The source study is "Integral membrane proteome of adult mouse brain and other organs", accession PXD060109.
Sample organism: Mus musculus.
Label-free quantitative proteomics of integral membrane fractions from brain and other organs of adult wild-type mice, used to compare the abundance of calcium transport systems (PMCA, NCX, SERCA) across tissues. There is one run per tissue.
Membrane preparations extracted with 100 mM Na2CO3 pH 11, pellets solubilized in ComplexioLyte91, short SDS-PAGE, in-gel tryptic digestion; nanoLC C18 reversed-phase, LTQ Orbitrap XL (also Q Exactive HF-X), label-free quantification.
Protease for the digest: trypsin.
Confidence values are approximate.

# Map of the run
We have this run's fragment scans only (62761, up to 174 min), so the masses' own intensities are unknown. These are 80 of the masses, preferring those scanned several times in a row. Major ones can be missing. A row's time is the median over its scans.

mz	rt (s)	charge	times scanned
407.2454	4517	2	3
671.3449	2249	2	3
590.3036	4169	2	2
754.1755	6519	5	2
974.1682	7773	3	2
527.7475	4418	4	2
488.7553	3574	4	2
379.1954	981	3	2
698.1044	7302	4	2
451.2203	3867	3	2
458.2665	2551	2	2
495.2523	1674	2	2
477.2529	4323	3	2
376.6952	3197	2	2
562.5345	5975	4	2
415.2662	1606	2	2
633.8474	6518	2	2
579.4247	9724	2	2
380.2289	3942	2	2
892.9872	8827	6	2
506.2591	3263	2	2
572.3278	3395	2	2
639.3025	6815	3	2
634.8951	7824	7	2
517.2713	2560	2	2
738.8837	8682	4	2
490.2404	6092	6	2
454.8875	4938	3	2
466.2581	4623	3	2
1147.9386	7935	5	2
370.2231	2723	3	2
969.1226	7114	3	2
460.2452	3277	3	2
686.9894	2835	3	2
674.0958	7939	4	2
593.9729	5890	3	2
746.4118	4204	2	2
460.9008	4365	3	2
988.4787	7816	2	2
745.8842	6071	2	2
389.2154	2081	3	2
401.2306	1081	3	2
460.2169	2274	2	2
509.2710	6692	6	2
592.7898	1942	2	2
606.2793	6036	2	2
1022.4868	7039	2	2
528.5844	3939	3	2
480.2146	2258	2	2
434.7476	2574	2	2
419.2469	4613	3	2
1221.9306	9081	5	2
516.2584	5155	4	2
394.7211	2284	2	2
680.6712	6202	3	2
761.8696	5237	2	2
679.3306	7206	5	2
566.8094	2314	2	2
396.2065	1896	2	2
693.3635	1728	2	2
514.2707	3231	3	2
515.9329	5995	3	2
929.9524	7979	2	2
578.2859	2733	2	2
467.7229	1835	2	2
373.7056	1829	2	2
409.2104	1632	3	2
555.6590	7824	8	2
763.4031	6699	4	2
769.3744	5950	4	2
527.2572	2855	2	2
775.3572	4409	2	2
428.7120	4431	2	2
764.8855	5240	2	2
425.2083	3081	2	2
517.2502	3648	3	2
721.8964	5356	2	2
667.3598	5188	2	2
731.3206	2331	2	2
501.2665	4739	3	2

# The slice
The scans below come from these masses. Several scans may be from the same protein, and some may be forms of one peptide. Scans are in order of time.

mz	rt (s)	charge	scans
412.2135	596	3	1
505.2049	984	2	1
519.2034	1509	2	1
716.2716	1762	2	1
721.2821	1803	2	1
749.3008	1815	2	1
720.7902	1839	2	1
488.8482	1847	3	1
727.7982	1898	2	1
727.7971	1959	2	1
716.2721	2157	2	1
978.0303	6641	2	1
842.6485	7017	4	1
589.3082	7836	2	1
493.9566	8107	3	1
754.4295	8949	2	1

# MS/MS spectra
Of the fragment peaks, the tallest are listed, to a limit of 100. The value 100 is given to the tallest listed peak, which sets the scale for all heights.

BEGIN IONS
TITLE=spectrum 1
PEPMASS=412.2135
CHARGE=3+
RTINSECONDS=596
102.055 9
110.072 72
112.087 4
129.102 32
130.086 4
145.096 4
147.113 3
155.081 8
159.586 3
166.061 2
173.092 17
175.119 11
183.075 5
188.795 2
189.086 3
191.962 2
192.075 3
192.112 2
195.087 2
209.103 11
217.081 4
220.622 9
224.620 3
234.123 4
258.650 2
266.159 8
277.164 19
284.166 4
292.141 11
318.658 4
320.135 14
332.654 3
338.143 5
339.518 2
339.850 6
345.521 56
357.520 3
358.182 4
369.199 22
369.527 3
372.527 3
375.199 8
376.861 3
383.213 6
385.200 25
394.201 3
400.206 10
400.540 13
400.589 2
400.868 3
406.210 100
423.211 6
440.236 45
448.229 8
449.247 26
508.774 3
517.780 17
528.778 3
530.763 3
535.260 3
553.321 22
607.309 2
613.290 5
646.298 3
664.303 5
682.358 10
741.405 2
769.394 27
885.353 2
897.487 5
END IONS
Peak assignments: 175.119 [y1], 369.199 [y2], 440.236 [y3], 220.622 [y3^2+], 553.321 [y4], 277.164 [y4^2+], 682.358 [y5], 769.394 [y6], 385.200 [y6^2+], 897.487 [y7], 449.247 [y7^2+], 517.780 [y8^2+], 345.521 [y8^3+], 338.143 [b3], 530.763 [b9^2+], 423.211 [y3-NH3], 508.774 [y8-H2O^2+], 183.075 [b2-H2O], 320.135 [b3-H2O], 448.229 [b4-H2O], 224.620 [b4-H2O^2+], 535.260 [b5-H2O], 664.303 [b6-H2O], 332.654 [b6-H2O^2+], 102.055 [a1], 173.092 [a2], 406.210 [prec-H2O^3+], 189.086 [internal-SE-CO], 209.103 [internal-AH], 217.081 [internal-SE], 266.159 [internal-HK], 110.072 [imm(H)], 112.087 [imm(R-NH3)]
Call: EAHKSEIAH(+57.02)R
Certainty: fair
Protein: Albumin (Alb, P07724), if the peptide is right

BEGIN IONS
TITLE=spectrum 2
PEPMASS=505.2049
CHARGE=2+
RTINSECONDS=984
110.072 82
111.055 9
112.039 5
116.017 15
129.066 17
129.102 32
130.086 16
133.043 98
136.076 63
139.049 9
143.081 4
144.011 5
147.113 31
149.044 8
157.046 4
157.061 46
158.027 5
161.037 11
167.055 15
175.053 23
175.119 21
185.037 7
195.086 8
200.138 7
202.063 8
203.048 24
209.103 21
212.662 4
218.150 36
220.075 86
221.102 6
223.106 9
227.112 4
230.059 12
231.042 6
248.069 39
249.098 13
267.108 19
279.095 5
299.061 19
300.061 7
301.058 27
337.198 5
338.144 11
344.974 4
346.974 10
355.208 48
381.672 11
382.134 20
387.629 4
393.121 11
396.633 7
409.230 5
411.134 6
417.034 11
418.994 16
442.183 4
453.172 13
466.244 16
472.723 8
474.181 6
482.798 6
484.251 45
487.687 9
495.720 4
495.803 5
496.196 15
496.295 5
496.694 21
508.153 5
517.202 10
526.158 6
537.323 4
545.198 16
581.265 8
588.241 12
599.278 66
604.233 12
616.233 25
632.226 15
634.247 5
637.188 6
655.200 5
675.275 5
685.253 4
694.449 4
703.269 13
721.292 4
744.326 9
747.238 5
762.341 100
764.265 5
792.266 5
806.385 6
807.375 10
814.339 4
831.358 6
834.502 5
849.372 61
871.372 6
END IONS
Peak assignments: 147.113 [y1], 218.150 [y2], 355.208 [y3], 484.251 [y4], 599.278 [y5], 762.341 [y6], 381.672 [y6^2+], 849.372 [y7], 248.069 [b2], 411.134 [b3], 526.158 [b4], 655.200 [b5], 792.266 [b6], 396.633 [b6^2+], 129.102 [y1-H2O], 130.086 [y1-NH3], 200.138 [y2-H2O], 337.198 [y3-H2O], 466.244 [y4-H2O], 581.265 [y5-H2O], 744.326 [y6-H2O], 831.358 [y7-H2O], 230.059 [b2-H2O], 393.121 [b3-H2O], 508.153 [b4-H2O], 637.188 [b5-H2O], 387.629 [b6-H2O^2+], 133.043 [a1], 220.075 [a2], 764.265 [a6], 496.196 [prec-H2O^2+], 496.694 [prec-NH3^2+], 209.103 [internal-HA], 249.098 [internal-EH-H2O], 267.108 [internal-EH], 279.095 [internal-YD], 338.144 [internal-EHA], 382.134 [internal-DEH], 453.172 [internal-DEHA], 545.198 [internal-YDEH], 110.072 [imm(H)], 136.076 [imm(Y)]
Call: C(+57.02)SYDEHAK
Certainty: firm
Protein: Albumin (Alb, P07724)

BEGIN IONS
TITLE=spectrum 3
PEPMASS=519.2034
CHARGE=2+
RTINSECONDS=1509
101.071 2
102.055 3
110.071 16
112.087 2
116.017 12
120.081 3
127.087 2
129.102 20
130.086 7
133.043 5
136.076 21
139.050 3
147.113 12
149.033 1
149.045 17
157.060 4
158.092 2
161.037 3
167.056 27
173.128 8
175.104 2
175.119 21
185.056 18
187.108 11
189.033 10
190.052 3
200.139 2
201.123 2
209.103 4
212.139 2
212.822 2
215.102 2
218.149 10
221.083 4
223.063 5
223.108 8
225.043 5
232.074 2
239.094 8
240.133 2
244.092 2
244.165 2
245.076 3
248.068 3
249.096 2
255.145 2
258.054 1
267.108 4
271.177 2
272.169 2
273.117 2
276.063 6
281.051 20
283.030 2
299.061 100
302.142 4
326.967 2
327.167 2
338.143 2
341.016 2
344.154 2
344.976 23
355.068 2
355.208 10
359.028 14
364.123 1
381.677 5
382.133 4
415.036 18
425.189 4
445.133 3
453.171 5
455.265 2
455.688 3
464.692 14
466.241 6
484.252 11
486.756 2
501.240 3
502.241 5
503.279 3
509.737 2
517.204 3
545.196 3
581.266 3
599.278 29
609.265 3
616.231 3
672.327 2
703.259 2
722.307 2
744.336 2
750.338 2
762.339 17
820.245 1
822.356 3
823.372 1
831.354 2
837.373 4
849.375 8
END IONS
Compared with scan 2, the neutral mass is about 28.00 Da heavier. The peaks in common include that scan's y1, y2, y3, y4, y5, y6, y6^2+ and y7. Shifted by that mass: that scan's b2 to 276.063.
Peak assignments: 147.113 [y1], 218.149 [y2], 355.208 [y3], 484.252 [y4], 599.278 [y5], 762.339 [y6], 381.677 [y6^2+], 849.375 [y7], 425.189 [y7^2+], 189.033 [b1], 276.063 [b2], 129.102 [y1-H2O], 130.086 [y1-NH3], 200.139 [y2-H2O], 201.123 [y2-NH3], 466.241 [y4-H2O], 581.266 [y5-H2O], 744.336 [y6-H2O], 831.354 [y7-H2O], 258.054 [b2-H2O], 161.037 [a1], 248.068 [a2], 338.143 [internal-EHA], 364.123 [internal-DEH-H2O], 382.133 [internal-DEH], 453.171 [internal-DEHA], 545.196 [internal-YDEH], 102.055 [imm(E)], 110.071 [imm(H)], 133.043 [imm(C(cam))], 136.076 [imm(Y)]
Call: (+27.99)-C(+57.02)SYDEHAK
Certainty: good
Protein: Albumin (Alb, P07724)

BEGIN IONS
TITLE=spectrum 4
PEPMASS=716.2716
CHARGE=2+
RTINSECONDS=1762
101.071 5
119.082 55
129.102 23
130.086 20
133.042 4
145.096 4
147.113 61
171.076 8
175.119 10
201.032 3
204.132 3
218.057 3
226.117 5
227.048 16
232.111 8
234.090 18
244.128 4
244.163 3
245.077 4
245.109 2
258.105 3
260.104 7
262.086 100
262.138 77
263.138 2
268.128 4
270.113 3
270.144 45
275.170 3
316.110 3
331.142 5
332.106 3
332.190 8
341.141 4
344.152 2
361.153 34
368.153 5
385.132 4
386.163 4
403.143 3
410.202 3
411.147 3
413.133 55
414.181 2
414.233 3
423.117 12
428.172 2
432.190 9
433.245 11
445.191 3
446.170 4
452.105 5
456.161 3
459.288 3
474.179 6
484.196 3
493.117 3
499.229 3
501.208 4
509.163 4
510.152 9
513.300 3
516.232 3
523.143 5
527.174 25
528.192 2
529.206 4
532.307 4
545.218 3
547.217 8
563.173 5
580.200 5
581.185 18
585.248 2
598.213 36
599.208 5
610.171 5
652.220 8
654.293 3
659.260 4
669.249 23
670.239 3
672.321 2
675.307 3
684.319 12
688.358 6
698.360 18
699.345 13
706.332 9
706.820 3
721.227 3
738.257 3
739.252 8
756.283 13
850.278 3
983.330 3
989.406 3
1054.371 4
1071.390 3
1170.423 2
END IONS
Peak assignments: 147.113 [y1], 262.138 [y2], 413.133 [y3], 527.174 [y4], 598.213 [y5], 669.249 [y6], 756.283 [y7], 1071.390 [y10], 262.086 [b2], 361.153 [b3], 432.190 [b4], 547.217 [b5], 129.102 [y1-H2O], 130.086 [y1-NH3], 244.128 [y2-H2O], 245.109 [y2-NH3], 509.163 [y4-H2O], 510.152 [y4-NH3], 580.200 [y5-H2O], 581.185 [y5-NH3], 652.220 [y6-NH3], 739.252 [y7-NH3], 983.330 [y9-NH3], 414.181 [b4-H2O], 529.206 [b5-H2O], 234.090 [a2], 232.111 [internal-C(+57.02)V-CO], 245.077 [internal-DE], 260.104 [internal-C(+57.02)V], 331.142 [internal-C(+57.02)VA], 332.106 [internal-DES], 403.143 [internal-ADES], 446.170 [internal-C(+57.02)VAD], 452.105 [internal-ANC(+47.98)D], 133.042 [imm(C(cam))]
Call: TC(+57.02)VADESAANC(+47.98)DK
Certainty: good
Protein: Albumin (Alb, P07724)

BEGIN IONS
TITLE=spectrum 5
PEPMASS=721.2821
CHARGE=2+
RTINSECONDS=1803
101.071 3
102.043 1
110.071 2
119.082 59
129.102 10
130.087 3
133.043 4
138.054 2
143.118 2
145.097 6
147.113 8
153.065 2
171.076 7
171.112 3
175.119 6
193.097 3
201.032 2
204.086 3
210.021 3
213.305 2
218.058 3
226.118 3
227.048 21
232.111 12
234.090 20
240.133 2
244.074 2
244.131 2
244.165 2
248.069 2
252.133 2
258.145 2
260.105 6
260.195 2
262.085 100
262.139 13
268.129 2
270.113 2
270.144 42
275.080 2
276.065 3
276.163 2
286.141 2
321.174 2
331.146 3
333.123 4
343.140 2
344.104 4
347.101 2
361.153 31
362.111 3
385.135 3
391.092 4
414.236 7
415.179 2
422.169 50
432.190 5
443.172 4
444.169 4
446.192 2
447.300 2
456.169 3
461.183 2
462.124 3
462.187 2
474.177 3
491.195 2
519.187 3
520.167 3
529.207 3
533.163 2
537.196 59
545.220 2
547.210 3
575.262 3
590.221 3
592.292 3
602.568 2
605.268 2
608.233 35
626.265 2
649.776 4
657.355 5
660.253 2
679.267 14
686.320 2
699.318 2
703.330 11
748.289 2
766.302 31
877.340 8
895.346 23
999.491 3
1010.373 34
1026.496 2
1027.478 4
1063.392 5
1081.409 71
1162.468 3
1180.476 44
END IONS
Compared with scan 4, the neutral mass is about 10.02 Da heavier. The peaks in common include scan 4's b2, b3, b4, y1 and y2. Moved by the same mass: that scan's y4 to 537.196, y5 to 608.233, y6 to 679.267, y7 to 766.302, y10 to 1081.409.
Peak assignments: 147.113 [y1], 262.139 [y2], 422.169 [y3], 537.196 [y4], 608.233 [y5], 679.267 [y6], 766.302 [y7], 895.346 [y8], 1010.373 [y9], 1081.409 [y10], 1180.476 [y11], 262.085 [b2], 361.153 [b3], 432.190 [b4], 129.102 [y1-H2O], 130.087 [y1-NH3], 244.131 [y2-H2O], 519.187 [y4-H2O], 520.167 [y4-NH3], 590.221 [y5-H2O], 748.289 [y7-H2O], 877.340 [y8-H2O], 1063.392 [y10-H2O], 1162.468 [y11-H2O], 244.074 [b2-H2O], 343.140 [b3-H2O], 529.207 [b5-H2O], 234.090 [a2], 143.118 [internal-VA-CO], 171.112 [internal-VA], 232.111 [internal-C(+57.02)V-CO], 248.069 [internal-N(+0.98)C(+57.02)-CO], 260.105 [internal-C(+57.02)V], 276.065 [internal-N(+0.98)C(+57.02)], 286.141 [internal-VAD], 347.101 [internal-AN(+0.98)C(+57.02)], 391.092 [internal-N(+0.98)C(+57.02)D], 415.179 [internal-VADE], 133.043 [imm(C(cam))]
Call: TC(+57.02)VADESAAN(+0.98)C(+57.02)DK
Certainty: firm
Protein: Albumin (Alb, P07724)

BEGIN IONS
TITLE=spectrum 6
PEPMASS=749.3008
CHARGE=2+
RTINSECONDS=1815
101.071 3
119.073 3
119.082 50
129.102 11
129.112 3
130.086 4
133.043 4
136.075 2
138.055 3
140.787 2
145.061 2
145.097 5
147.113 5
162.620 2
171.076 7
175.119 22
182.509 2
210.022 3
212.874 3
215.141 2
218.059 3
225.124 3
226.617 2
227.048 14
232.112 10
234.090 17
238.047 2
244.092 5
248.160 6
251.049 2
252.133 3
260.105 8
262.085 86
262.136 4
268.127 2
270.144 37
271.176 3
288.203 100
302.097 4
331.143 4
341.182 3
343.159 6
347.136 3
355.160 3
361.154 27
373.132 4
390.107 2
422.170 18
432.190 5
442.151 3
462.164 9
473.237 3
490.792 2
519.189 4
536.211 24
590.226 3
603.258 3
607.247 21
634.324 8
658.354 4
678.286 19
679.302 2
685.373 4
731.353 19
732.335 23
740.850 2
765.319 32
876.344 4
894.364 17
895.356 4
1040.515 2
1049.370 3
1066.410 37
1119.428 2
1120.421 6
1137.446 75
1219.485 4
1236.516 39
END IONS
Against scan 5, the neutral mass is about 56.04 Da heavier. Shared peaks include that scan's b2, b3, b4, y1, y2 and y3. Moved by the same mass: that scan's y9 to 1066.410, y10 to 1137.446, y11 to 1236.516.
Peak assignments: 147.113 [y1], 262.136 [y2], 422.170 [y3], 536.211 [y4], 607.247 [y5], 678.286 [y6], 765.319 [y7], 894.364 [y8], 1066.410 [y9], 1137.446 [y10], 1236.516 [y11], 262.085 [b2], 361.154 [b3], 432.190 [b4], 129.102 [y1-H2O], 130.086 [y1-NH3], 519.189 [y4-NH3], 590.226 [y5-NH3], 876.344 [y8-H2O], 1119.428 [y10-H2O], 1120.421 [y10-NH3], 1219.485 [y11-NH3], 234.090 [a2], 232.112 [internal-C(+57.02)V-CO], 244.092 [internal-AD(+57.02)], 260.105 [internal-C(+57.02)V], 302.097 [internal-D(+57.02)E], 331.143 [internal-C(+57.02)VA], 343.159 [internal-VAD(+57.02)], 373.132 [internal-AD(+57.02)E], 390.107 [internal-NC(+57.02)D], 133.043 [imm(C(cam))]
Call: TC(+57.02)VAD(+57.02)ESAANC(+57.02)DK
Certainty: fair
Protein: Albumin (Alb, P07724), if the peptide is right

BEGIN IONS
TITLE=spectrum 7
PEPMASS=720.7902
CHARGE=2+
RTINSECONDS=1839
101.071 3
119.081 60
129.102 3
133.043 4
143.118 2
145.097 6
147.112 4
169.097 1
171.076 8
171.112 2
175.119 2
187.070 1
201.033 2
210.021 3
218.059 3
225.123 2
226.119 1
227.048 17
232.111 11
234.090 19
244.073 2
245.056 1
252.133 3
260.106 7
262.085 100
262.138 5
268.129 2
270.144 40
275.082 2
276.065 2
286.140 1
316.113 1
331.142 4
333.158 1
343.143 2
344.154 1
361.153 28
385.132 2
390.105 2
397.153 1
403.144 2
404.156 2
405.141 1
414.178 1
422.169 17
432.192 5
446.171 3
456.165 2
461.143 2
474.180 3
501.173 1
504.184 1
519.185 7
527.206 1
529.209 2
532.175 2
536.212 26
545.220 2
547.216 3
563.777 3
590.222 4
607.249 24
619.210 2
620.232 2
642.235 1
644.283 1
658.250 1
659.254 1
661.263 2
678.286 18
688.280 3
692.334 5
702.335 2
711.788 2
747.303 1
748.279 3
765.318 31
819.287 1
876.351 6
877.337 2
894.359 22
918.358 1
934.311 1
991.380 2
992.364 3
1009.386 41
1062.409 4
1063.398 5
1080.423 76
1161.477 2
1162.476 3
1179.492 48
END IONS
Compared with scan 5, this peptide measures about 0.98 Da lighter. Recurring here: scan 5's b2, b3, b4, y1, y2 and y3. Shifted by that mass: scan 5's y4 to 536.212, y5 to 607.249, y6 to 678.286, y7 to 765.318, y8 to 894.359.
Peak assignments: 147.112 [y1], 262.138 [y2], 422.169 [y3], 536.212 [y4], 607.249 [y5], 678.286 [y6], 765.318 [y7], 894.359 [y8], 1009.386 [y9], 1080.423 [y10], 1179.492 [y11], 262.085 [b2], 361.153 [b3], 432.192 [b4], 547.216 [b5], 129.102 [y1-H2O], 404.156 [y3-H2O], 405.141 [y3-NH3], 519.185 [y4-NH3], 590.222 [y5-NH3], 661.263 [y6-NH3], 747.303 [y7-H2O], 876.351 [y8-H2O], 877.337 [y8-NH3], 991.380 [y9-H2O], 992.364 [y9-NH3], 1062.409 [y10-H2O], 1063.398 [y10-NH3], 1161.477 [y11-H2O], 244.073 [b2-H2O], 343.143 [b3-H2O], 414.178 [b4-H2O], 529.209 [b5-H2O], 658.250 [b6-H2O], 234.090 [a2], 333.158 [a3], 711.788 [prec-H2O^2+], 143.118 [internal-VA-CO], 171.112 [internal-VA], 187.070 [internal-AD], 232.111 [internal-C(+57.02)V-CO], 260.106 [internal-C(+57.02)V], 275.082 [internal-NC(+57.02)], 276.065 [internal-C(+57.02)D], 286.140 [internal-VAD], 316.113 [internal-ADE], 331.142 [internal-C(+57.02)VA], 344.154 [internal-SAAN], 390.105 [internal-NC(+57.02)D], 403.144 [internal-ADES], 446.171 [internal-C(+57.02)VAD], 461.143 [internal-ANC(+57.02)D], 133.043 [imm(C(cam))], 1162.476 [y11-H2O isotope]
Call: TC(+57.02)VADESAANC(+57.02)DK
Certainty: firm
Protein: Albumin (Alb, P07724)

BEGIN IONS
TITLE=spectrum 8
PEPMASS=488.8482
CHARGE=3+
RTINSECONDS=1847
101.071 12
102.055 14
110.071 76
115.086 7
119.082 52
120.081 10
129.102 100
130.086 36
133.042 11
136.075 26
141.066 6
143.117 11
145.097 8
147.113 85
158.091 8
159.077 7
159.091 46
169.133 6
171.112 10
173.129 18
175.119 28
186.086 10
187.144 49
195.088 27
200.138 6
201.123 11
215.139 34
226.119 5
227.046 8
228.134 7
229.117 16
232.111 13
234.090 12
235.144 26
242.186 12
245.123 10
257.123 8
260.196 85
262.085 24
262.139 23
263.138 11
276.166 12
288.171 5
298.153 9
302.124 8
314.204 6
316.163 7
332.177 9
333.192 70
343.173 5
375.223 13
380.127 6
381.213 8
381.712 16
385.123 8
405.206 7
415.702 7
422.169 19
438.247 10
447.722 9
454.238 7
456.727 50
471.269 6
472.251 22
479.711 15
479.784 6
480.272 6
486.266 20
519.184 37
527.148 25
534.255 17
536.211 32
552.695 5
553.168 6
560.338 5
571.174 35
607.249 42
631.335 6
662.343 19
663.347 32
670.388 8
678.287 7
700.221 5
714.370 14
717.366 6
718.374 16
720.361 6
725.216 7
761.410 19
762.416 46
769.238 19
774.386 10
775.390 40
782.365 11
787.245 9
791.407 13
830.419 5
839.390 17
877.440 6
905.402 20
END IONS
Relative to scan 7, this peptide measures about 23.96 Da heavier. Shared peaks include that scan's b2, y1, y2, y3, y4, y5 and y6. Shifted by that mass: scan 7's b5 to 571.174.
Peak assignments: 147.113 [y1], 262.139 [y2], 422.169 [y3], 536.211 [y4], 607.249 [y5], 678.287 [y6], 552.695 [y10^2+], 262.085 [b2], 571.174 [b5], 700.221 [b6], 787.245 [b7], 129.102 [y1-H2O], 130.086 [y1-NH3], 519.184 [y4-NH3], 553.168 [b5-H2O], 769.238 [b7-H2O], 234.090 [a2], 257.123 [internal-AAN], 102.055 [imm(E)], 133.042 [imm(C(cam))]
Call: TC(+57.02)VADESAANC(+57.02)DK, carrying an aluminium ion in place of three protons (+23.958 Da) at an undetermined site
Certainty: good
Protein: Albumin (Alb, P07724)

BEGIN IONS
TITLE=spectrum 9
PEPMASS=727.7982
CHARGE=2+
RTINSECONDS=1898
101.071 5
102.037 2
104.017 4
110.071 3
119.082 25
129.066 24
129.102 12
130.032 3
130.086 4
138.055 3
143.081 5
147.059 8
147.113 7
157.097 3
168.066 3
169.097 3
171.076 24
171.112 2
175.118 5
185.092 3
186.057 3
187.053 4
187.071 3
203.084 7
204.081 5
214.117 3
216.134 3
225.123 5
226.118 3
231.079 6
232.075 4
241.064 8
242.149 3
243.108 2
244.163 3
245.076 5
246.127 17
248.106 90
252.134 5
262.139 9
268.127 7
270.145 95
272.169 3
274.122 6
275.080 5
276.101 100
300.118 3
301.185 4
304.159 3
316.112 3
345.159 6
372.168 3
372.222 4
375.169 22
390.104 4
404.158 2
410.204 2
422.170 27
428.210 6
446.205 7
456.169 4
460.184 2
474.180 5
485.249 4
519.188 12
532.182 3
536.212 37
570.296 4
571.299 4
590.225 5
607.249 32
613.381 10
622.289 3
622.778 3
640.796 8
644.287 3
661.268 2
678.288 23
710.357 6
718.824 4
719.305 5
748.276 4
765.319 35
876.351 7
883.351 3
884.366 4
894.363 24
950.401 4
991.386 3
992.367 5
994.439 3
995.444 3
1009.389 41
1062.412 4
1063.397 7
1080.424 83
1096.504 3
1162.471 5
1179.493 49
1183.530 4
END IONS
Against scan 7, the neutral mass is about 14.02 Da heavier. Shared peaks include scan 7's y4, y5, y6, y7, y8, y9, y10 and y11. Shifted by that mass: that scan's b2 to 276.101, b3 to 375.169, b4 to 446.205.
Peak assignments: 147.113 [y1], 262.139 [y2], 422.170 [y3], 536.212 [y4], 607.249 [y5], 678.288 [y6], 765.319 [y7], 894.363 [y8], 1009.389 [y9], 1080.424 [y10], 1179.493 [y11], 276.101 [b2], 375.169 [b3], 446.205 [b4], 129.102 [y1-H2O], 130.086 [y1-NH3], 404.158 [y3-H2O], 519.188 [y4-NH3], 590.225 [y5-NH3], 876.351 [y8-H2O], 991.386 [y9-H2O], 992.367 [y9-NH3], 1062.412 [y10-H2O], 1063.397 [y10-NH3], 1162.471 [y11-NH3], 248.106 [a2], 143.081 [internal-AA], 171.112 [internal-VA], 187.071 [internal-AD], 245.076 [internal-DE], 246.127 [internal-C(+71.04)V-CO], 274.122 [internal-C(+71.04)V], 275.080 [internal-NC(+57.02)], 316.112 [internal-ADE], 345.159 [internal-C(+71.04)VA], 390.104 [internal-NC(+57.02)D], 460.184 [internal-C(+71.04)VAD]
Call: TC(+71.04)VADESAANC(+57.02)DK
Certainty: fair
Protein: Albumin (Alb, P07724), if the peptide is right

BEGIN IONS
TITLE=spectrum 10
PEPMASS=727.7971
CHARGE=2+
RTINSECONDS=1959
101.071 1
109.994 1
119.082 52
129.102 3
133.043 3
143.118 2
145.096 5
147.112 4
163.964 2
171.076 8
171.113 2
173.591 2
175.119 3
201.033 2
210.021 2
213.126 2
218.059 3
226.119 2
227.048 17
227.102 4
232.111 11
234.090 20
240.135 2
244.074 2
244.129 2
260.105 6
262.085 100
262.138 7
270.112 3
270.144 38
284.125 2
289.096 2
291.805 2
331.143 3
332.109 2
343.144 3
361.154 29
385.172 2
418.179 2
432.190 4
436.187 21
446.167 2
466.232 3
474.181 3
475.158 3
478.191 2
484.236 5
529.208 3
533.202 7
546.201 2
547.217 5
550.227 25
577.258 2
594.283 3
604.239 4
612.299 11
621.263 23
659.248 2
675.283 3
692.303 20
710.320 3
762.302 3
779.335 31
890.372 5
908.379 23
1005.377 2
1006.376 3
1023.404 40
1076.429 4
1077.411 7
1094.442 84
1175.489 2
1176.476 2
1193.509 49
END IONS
Relative to scan 7, the neutral mass is about 14.01 Da heavier. The peaks in common include that scan's b2, b3, b4, b5, y1 and y2. Moved by the same mass: scan 7's y3 to 436.187, y4 to 550.227, y5 to 621.263, y6 to 692.303, y7 to 779.335.
Peak assignments: 147.112 [y1], 262.138 [y2], 436.187 [y3], 550.227 [y4], 621.263 [y5], 692.303 [y6], 779.335 [y7], 908.379 [y8], 1023.404 [y9], 1094.442 [y10], 1193.509 [y11], 262.085 [b2], 361.154 [b3], 432.190 [b4], 547.217 [b5], 129.102 [y1-H2O], 244.129 [y2-H2O], 418.179 [y3-H2O], 533.202 [y4-NH3], 604.239 [y5-NH3], 762.302 [y7-NH3], 890.372 [y8-H2O], 1006.376 [y9-NH3], 1076.429 [y10-H2O], 1077.411 [y10-NH3], 1175.489 [y11-H2O], 1176.476 [y11-NH3], 244.074 [b2-H2O], 343.144 [b3-H2O], 529.208 [b5-H2O], 234.090 [a2], 143.118 [internal-VA-CO], 171.113 [internal-VA], 232.111 [internal-C(+57.02)V-CO], 260.105 [internal-C(+57.02)V], 289.096 [internal-NC(+71.04)], 331.143 [internal-C(+57.02)VA], 332.109 [internal-DES], 446.167 [internal-C(+57.02)VAD], 475.158 [internal-ANC(+71.04)D], 133.043 [imm(C(cam))]
Call: TC(+57.02)VADESAANC(+71.04)DK
Certainty: good
Protein: Albumin (Alb, P07724)

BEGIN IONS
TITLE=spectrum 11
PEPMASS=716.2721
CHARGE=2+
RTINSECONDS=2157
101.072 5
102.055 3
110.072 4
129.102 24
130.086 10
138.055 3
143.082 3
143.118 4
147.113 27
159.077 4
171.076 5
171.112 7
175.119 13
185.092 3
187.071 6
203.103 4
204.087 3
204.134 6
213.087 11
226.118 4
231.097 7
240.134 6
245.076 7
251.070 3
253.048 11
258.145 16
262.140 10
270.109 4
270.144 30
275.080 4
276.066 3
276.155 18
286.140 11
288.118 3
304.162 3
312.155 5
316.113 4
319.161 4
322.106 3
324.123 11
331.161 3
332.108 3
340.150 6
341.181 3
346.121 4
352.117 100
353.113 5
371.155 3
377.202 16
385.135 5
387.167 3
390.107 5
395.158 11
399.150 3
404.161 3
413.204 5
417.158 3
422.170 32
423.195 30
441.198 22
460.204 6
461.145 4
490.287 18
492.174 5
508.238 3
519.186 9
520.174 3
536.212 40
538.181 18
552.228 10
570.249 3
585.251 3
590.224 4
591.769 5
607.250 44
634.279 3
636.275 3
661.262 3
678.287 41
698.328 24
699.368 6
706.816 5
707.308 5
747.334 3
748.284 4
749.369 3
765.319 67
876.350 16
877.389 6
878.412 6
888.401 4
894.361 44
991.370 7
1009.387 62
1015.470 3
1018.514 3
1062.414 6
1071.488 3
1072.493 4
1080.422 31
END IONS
Relative to scan 7, this peptide measures about 9.04 Da lighter. Shared peaks include scan 7's y3, y4, y5, y6, y7, y8, y9 and y10. Shifted by that mass: scan 7's b2 to 253.048, b3 to 352.117, b5 to 538.181.
Peak assignments: 147.113 [y1], 262.140 [y2], 422.170 [y3], 536.212 [y4], 607.250 [y5], 678.287 [y6], 765.319 [y7], 894.361 [y8], 1009.387 [y9], 1080.422 [y10], 253.048 [b2], 352.117 [b3], 538.181 [b5], 129.102 [y1-H2O], 130.086 [y1-NH3], 404.161 [y3-H2O], 519.186 [y4-NH3], 590.224 [y5-NH3], 661.262 [y6-NH3], 876.350 [y8-H2O], 991.370 [y9-H2O], 1062.414 [y10-H2O], 520.174 [b5-H2O], 324.123 [a3], 143.082 [internal-AA], 143.118 [internal-VA-CO], 159.077 [internal-SA], 171.112 [internal-VA], 187.071 [internal-AD], 245.076 [internal-DE], 251.070 [internal-C(+47.98)V], 270.109 [internal-ESA-H2O], 275.080 [internal-NC(+57.02)], 276.066 [internal-C(+57.02)D], 286.140 [internal-VAD], 288.118 [internal-ESA], 316.113 [internal-ADE], 322.106 [internal-C(+47.98)VA], 332.108 [internal-DES], 390.107 [internal-NC(+57.02)D], 461.145 [internal-ANC(+57.02)D], 102.055 [imm(E)]
Call: TC(+47.98)VADESAANC(+57.02)DK
Certainty: good
Protein: Albumin (Alb, P07724)

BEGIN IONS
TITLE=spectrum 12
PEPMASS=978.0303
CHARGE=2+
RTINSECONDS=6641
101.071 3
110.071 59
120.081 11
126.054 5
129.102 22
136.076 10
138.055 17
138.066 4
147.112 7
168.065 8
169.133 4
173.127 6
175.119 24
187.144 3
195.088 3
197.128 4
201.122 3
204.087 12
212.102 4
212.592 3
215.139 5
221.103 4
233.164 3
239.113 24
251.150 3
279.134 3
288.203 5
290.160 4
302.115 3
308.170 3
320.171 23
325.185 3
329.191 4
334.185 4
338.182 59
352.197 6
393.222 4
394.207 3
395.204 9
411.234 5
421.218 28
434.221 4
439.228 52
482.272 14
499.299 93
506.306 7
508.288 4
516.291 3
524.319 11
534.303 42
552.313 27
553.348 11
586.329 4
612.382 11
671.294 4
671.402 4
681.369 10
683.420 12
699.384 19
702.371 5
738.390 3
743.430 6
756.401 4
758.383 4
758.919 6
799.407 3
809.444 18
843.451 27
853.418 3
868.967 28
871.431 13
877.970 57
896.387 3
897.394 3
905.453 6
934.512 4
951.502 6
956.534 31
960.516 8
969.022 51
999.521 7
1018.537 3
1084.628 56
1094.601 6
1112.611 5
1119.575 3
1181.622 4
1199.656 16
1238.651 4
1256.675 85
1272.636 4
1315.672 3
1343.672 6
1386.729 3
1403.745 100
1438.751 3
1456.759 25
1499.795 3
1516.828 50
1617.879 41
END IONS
Peak assignments: 175.119 [y1], 288.203 [y2], 499.299 [y4], 612.382 [y5], 683.420 [y6], 843.451 [y7], 956.534 [y8], 1084.628 [y9], 1199.656 [y10], 1256.675 [y11], 1403.745 [y12], 702.371 [y12^2+], 1516.828 [y13], 758.919 [y13^2+], 1617.879 [y14], 809.444 [y14^2+], 877.970 [y15^2+], 934.512 [y16^2+], 201.122 [b2], 338.182 [b3], 439.228 [b4], 552.313 [b5], 699.384 [b6], 756.401 [b7], 871.431 [b8], 999.521 [b9], 1112.611 [b10], 1272.636 [b11], 1343.672 [b12], 1456.759 [b13], 482.272 [y4-NH3], 1386.729 [y12-NH3], 1499.795 [y13-NH3], 868.967 [y15-H2O^2+], 320.171 [b3-H2O], 421.218 [b4-H2O], 534.303 [b5-H2O], 681.369 [b6-H2O], 738.390 [b7-H2O], 853.418 [b8-H2O], 1094.601 [b10-H2O], 1438.751 [b13-H2O], 173.127 [a2], 411.234 [a4], 524.319 [a5], 969.022 [prec-H2O^2+], 187.144 [internal-TL-CO], 197.128 [internal-TL-H2O], 212.102 [internal-PN], 215.139 [internal-TL], 221.103 [internal-HT-H2O], 239.113 [internal-HT], 251.150 [internal-LH], 325.185 [internal-IPN], 334.185 [internal-LHT-H2O], 352.197 [internal-LHT], 110.071 [imm(H)], 120.081 [imm(F)]
Call: SLHTLFGDKLC(+57.02)AIPNLR
Certainty: firm
Protein: Albumin (Alb, P07724)

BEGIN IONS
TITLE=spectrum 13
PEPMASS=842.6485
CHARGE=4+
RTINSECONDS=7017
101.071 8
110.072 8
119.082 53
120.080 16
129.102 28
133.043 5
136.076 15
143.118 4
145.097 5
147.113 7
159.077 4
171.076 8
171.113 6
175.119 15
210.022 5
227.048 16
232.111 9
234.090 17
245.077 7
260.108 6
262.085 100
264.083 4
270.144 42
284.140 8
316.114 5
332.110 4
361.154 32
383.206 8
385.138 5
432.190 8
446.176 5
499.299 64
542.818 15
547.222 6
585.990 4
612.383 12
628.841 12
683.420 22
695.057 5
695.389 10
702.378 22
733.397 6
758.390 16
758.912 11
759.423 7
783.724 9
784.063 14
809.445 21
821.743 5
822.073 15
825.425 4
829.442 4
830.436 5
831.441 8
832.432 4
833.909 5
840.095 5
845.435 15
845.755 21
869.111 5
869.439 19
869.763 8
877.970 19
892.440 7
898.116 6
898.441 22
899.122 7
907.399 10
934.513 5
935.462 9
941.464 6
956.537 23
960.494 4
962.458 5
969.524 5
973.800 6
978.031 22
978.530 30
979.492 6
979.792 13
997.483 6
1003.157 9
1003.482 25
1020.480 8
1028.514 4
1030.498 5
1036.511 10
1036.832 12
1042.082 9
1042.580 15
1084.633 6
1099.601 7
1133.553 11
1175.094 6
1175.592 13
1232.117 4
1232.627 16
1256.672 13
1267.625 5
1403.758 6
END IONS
Relative to scan 4, the neutral mass is about 1936.04 Da heavier. The peaks in common include scan 4's b2, b3, b4 and b5.
Peak assignments: 175.119 [y1], 499.299 [y4], 612.383 [y5], 683.420 [y6], 956.537 [y8], 1084.633 [y9], 542.818 [y9^2+], 1256.672 [y11], 628.841 [y11^2+], 1403.758 [y12], 702.378 [y12^2+], 758.912 [y13^2+], 809.445 [y14^2+], 877.970 [y15^2+], 934.513 [y16^2+], 978.031 [y17^2+], 1042.082 [y18^2+], 695.057 [y18^3+], 1099.601 [y19^2+], 733.397 [y19^3+], 1175.094 [y20^2+], 783.724 [y20^3+], 1232.117 [y21^2+], 821.743 [y21^3+], 1267.625 [y22^2+], 845.435 [y22^3+], 869.111 [y23^3+], 898.116 [y24^3+], 1003.157 [y27^3+], 262.085 [b2], 361.154 [b3], 432.190 [b4], 547.222 [b5], 969.524 [y17-NH3^2+], 234.090 [a2], 143.118 [internal-VA-CO], 159.077 [internal-SA], 171.113 [internal-VA], 232.111 [internal-C(+57.02)V-CO], 245.077 [internal-DE], 260.108 [internal-C(+57.02)V], 316.114 [internal-ADE], 332.110 [internal-DES], 110.072 [imm(H)], 120.080 [imm(F)], 133.043 [imm(C(cam))], 695.389 [y18^3+ isotope], 784.063 [y20^3+ isotope], 978.530 [y17^2+ isotope], 1042.580 [y18^2+ isotope], 1175.592 [y20^2+ isotope]
Call: TC(+57.02)VADESAANC(+47.98)DKSLHTLFGDKLC(+57.02)AIPNLR
Certainty: good
Protein: Albumin (Alb, P07724)

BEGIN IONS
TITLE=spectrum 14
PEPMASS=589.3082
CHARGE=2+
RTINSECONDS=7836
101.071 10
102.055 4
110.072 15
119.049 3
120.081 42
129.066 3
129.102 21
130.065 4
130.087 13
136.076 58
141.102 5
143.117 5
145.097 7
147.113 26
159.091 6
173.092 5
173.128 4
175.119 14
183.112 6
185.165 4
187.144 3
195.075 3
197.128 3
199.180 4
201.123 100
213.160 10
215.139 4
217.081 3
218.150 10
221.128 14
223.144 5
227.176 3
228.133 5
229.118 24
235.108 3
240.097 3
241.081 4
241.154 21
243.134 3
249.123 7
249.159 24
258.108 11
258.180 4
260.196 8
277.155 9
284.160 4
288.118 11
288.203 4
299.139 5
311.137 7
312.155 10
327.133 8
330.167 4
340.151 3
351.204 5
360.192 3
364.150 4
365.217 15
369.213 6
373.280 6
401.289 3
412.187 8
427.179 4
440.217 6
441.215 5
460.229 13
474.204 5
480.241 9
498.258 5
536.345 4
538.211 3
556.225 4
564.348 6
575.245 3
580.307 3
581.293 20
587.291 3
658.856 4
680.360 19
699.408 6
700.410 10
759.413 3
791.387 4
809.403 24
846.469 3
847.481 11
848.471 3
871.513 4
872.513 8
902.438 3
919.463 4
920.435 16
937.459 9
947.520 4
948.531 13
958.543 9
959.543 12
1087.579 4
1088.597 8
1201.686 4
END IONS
Peak assignments: 147.113 [y1], 218.150 [y2], 365.217 [y3], 480.241 [y4], 581.293 [y5], 680.360 [y6], 809.403 [y7], 937.459 [y8], 241.154 [b2], 369.213 [b3], 498.258 [b4], 129.102 [y1-H2O], 130.087 [y1-NH3], 201.123 [y2-NH3], 791.387 [y7-H2O], 920.435 [y8-NH3], 460.229 [y8-H2O^2+], 223.144 [b2-H2O], 351.204 [b3-H2O], 213.160 [a2], 580.307 [prec-H2O^2+], 217.081 [internal-TD], 228.133 [internal-VQ], 229.118 [internal-EV], 240.097 [internal-QE-H2O], 258.108 [internal-QE], 312.155 [internal-EVT-H2O], 330.167 [internal-EVT], 364.150 [internal-TDF], 101.071 [imm(Q)], 102.055 [imm(E)], 120.081 [imm(F)]
Call: (+27.99)-LVQEVTDFAK
Certainty: good
Protein: Albumin (Alb, P07724)

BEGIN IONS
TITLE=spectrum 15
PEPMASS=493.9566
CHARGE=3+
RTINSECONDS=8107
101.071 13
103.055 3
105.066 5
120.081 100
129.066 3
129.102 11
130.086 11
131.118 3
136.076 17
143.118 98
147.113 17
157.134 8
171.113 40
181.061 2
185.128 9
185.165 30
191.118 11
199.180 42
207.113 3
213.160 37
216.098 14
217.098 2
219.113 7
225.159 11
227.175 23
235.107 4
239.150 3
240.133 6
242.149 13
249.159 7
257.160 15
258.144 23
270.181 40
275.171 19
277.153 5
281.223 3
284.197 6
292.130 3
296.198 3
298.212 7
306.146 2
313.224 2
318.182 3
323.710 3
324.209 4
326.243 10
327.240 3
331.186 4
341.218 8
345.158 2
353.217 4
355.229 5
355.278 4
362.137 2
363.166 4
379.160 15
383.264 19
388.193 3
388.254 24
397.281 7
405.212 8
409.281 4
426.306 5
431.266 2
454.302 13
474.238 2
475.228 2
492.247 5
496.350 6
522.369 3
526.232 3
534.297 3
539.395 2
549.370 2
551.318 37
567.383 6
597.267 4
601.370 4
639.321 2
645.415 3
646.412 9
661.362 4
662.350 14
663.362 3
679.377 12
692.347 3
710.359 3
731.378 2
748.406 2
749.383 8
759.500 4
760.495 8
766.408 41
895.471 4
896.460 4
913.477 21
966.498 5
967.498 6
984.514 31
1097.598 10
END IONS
Peak assignments: 147.113 [y1], 275.171 [y2], 388.254 [y3], 551.318 [y4], 679.377 [y5], 766.408 [y6], 913.477 [y7], 984.514 [y8], 1097.598 [y9], 171.113 [b2], 270.181 [b3], 383.264 [b4], 496.350 [b5], 567.383 [b6], 129.102 [y1-H2O], 130.086 [y1-NH3], 257.160 [y2-H2O], 258.144 [y2-NH3], 534.297 [y4-NH3], 662.350 [y5-NH3], 749.383 [y6-NH3], 895.471 [y7-H2O], 966.498 [y8-H2O], 549.370 [b6-H2O], 143.118 [a2], 157.134 [internal-IA-CO], 185.128 [internal-IA], 185.165 [internal-LV-CO], 191.118 [internal-AF-CO], 199.180 [internal-LI-CO], 207.113 [internal-FS-CO], 213.160 [internal-LV], 216.098 [internal-SQ], 217.098 [internal-FS-H2O], 219.113 [internal-AF], 227.175 [internal-LI], 235.107 [internal-FS], 242.149 [internal-LQ], 249.159 [internal-YL-CO], 277.153 [internal-YL], 292.130 [internal-QY], 298.212 [internal-LIA], 306.146 [internal-AFS], 326.243 [internal-LVL], 345.158 [internal-FSQ-H2O], 363.166 [internal-FSQ], 379.160 [internal-SQY], 397.281 [internal-VLIA], 405.212 [internal-QYL], 492.247 [internal-SQYL], 526.232 [internal-FSQY], 101.071 [imm(Q)], 120.081 [imm(F)], 136.076 [imm(Y)], 967.498 [y8-H2O isotope]
Call: GLVLIAFSQYLQK
Certainty: firm
Protein: Albumin (Alb, P07724)

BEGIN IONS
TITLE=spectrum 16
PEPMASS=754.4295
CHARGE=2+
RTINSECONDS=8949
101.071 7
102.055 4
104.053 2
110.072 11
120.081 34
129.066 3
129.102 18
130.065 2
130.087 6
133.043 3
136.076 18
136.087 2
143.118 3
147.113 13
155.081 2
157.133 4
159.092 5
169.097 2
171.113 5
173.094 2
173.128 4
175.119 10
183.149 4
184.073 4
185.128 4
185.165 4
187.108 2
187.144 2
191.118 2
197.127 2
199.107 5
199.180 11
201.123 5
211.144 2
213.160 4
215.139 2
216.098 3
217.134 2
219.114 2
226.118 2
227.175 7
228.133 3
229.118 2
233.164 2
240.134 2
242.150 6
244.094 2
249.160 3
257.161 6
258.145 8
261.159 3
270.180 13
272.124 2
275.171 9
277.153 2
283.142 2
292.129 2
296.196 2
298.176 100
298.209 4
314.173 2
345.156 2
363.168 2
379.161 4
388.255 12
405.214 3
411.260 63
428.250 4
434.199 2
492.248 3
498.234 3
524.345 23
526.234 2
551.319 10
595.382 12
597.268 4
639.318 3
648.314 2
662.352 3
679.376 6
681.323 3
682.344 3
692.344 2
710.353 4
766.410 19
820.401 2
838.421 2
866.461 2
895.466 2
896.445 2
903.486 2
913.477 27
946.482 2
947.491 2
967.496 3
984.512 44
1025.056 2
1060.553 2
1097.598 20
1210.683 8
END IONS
Compared with scan 15, the neutral mass is about 28.00 Da heavier. The peaks in common include scan 15's y2, y3, y4, y5, y6, y7, y8 and y9. Moved by the same mass: that scan's b2 to 199.107, b3 to 298.176, b4 to 411.260, b5 to 524.345, b6 to 595.382.
Peak assignments: 147.113 [y1], 275.171 [y2], 388.255 [y3], 551.319 [y4], 679.376 [y5], 766.410 [y6], 913.477 [y7], 984.512 [y8], 1097.598 [y9], 1210.683 [y10], 199.107 [b2], 298.176 [b3], 411.260 [b4], 524.345 [b5], 595.382 [b6], 129.102 [y1-H2O], 130.087 [y1-NH3], 257.161 [y2-H2O], 258.145 [y2-NH3], 662.352 [y5-NH3], 895.466 [y7-H2O], 896.445 [y7-NH3], 967.496 [y8-NH3], 171.113 [a2], 270.180 [a3], 157.133 [internal-IA-CO], 185.128 [internal-IA], 185.165 [internal-LV-CO], 191.118 [internal-AF-CO], 199.180 [internal-LI-CO], 213.160 [internal-LV], 216.098 [internal-SQ], 219.114 [internal-AF], 227.175 [internal-LI], 242.150 [internal-LQ], 249.160 [internal-YL-CO], 277.153 [internal-YL], 292.129 [internal-QY], 345.156 [internal-FSQ-H2O], 363.168 [internal-FSQ], 379.161 [internal-SQY], 405.214 [internal-QYL], 492.248 [internal-SQYL], 101.071 [imm(Q)], 120.081 [imm(F)], 136.076 [imm(Y)]
Call: (+27.99)-GLVLIAFSQYLQK
Certainty: good
Protein: Albumin (Alb, P07724)

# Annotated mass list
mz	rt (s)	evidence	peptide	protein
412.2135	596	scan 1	EAHKSEIAH(+57.02)R (uncertain)	Alb, if the peptide is right
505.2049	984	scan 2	C(+57.02)SYDEHAK	Alb
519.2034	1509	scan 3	(+27.99)-C(+57.02)SYDEHAK	Alb
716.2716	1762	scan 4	TC(+57.02)VADESAANC(+47.98)DK	Alb
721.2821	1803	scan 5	TC(+57.02)VADESAAN(+0.98)C(+57.02)DK	Alb
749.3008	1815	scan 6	TC(+57.02)VAD(+57.02)ESAANC(+57.02)DK (uncertain)	Alb, if the peptide is right
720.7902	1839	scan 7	TC(+57.02)VADESAANC(+57.02)DK	Alb
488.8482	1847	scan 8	TC(+57.02)VADESAANC(+57.02)DK with an aluminium ion in place of three protons (+23.958 Da); the site is not settled	Alb
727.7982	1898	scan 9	TC(+71.04)VADESAANC(+57.02)DK (uncertain)	Alb, if the peptide is right
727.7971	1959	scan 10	TC(+57.02)VADESAANC(+71.04)DK	Alb
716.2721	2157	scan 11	TC(+47.98)VADESAANC(+57.02)DK	Alb
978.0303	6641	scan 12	SLHTLFGDKLC(+57.02)AIPNLR	Alb
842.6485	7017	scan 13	TC(+57.02)VADESAANC(+47.98)DKSLHTLFGDKLC(+57.02)AIPNLR	Alb
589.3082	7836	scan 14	(+27.99)-LVQEVTDFAK	Alb
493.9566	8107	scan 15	GLVLIAFSQYLQK	Alb
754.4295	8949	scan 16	(+27.99)-GLVLIAFSQYLQK	Alb

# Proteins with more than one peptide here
- Scans 2, 3, 4, 5, 7, 8, 10, 11, 12, 13, 14, 15 and 16: 6 peptides of Albumin (Alb, P07724). These scans cover residues 45-105 of its 608 residues. Scans 1, 6 and 9 may belong here too.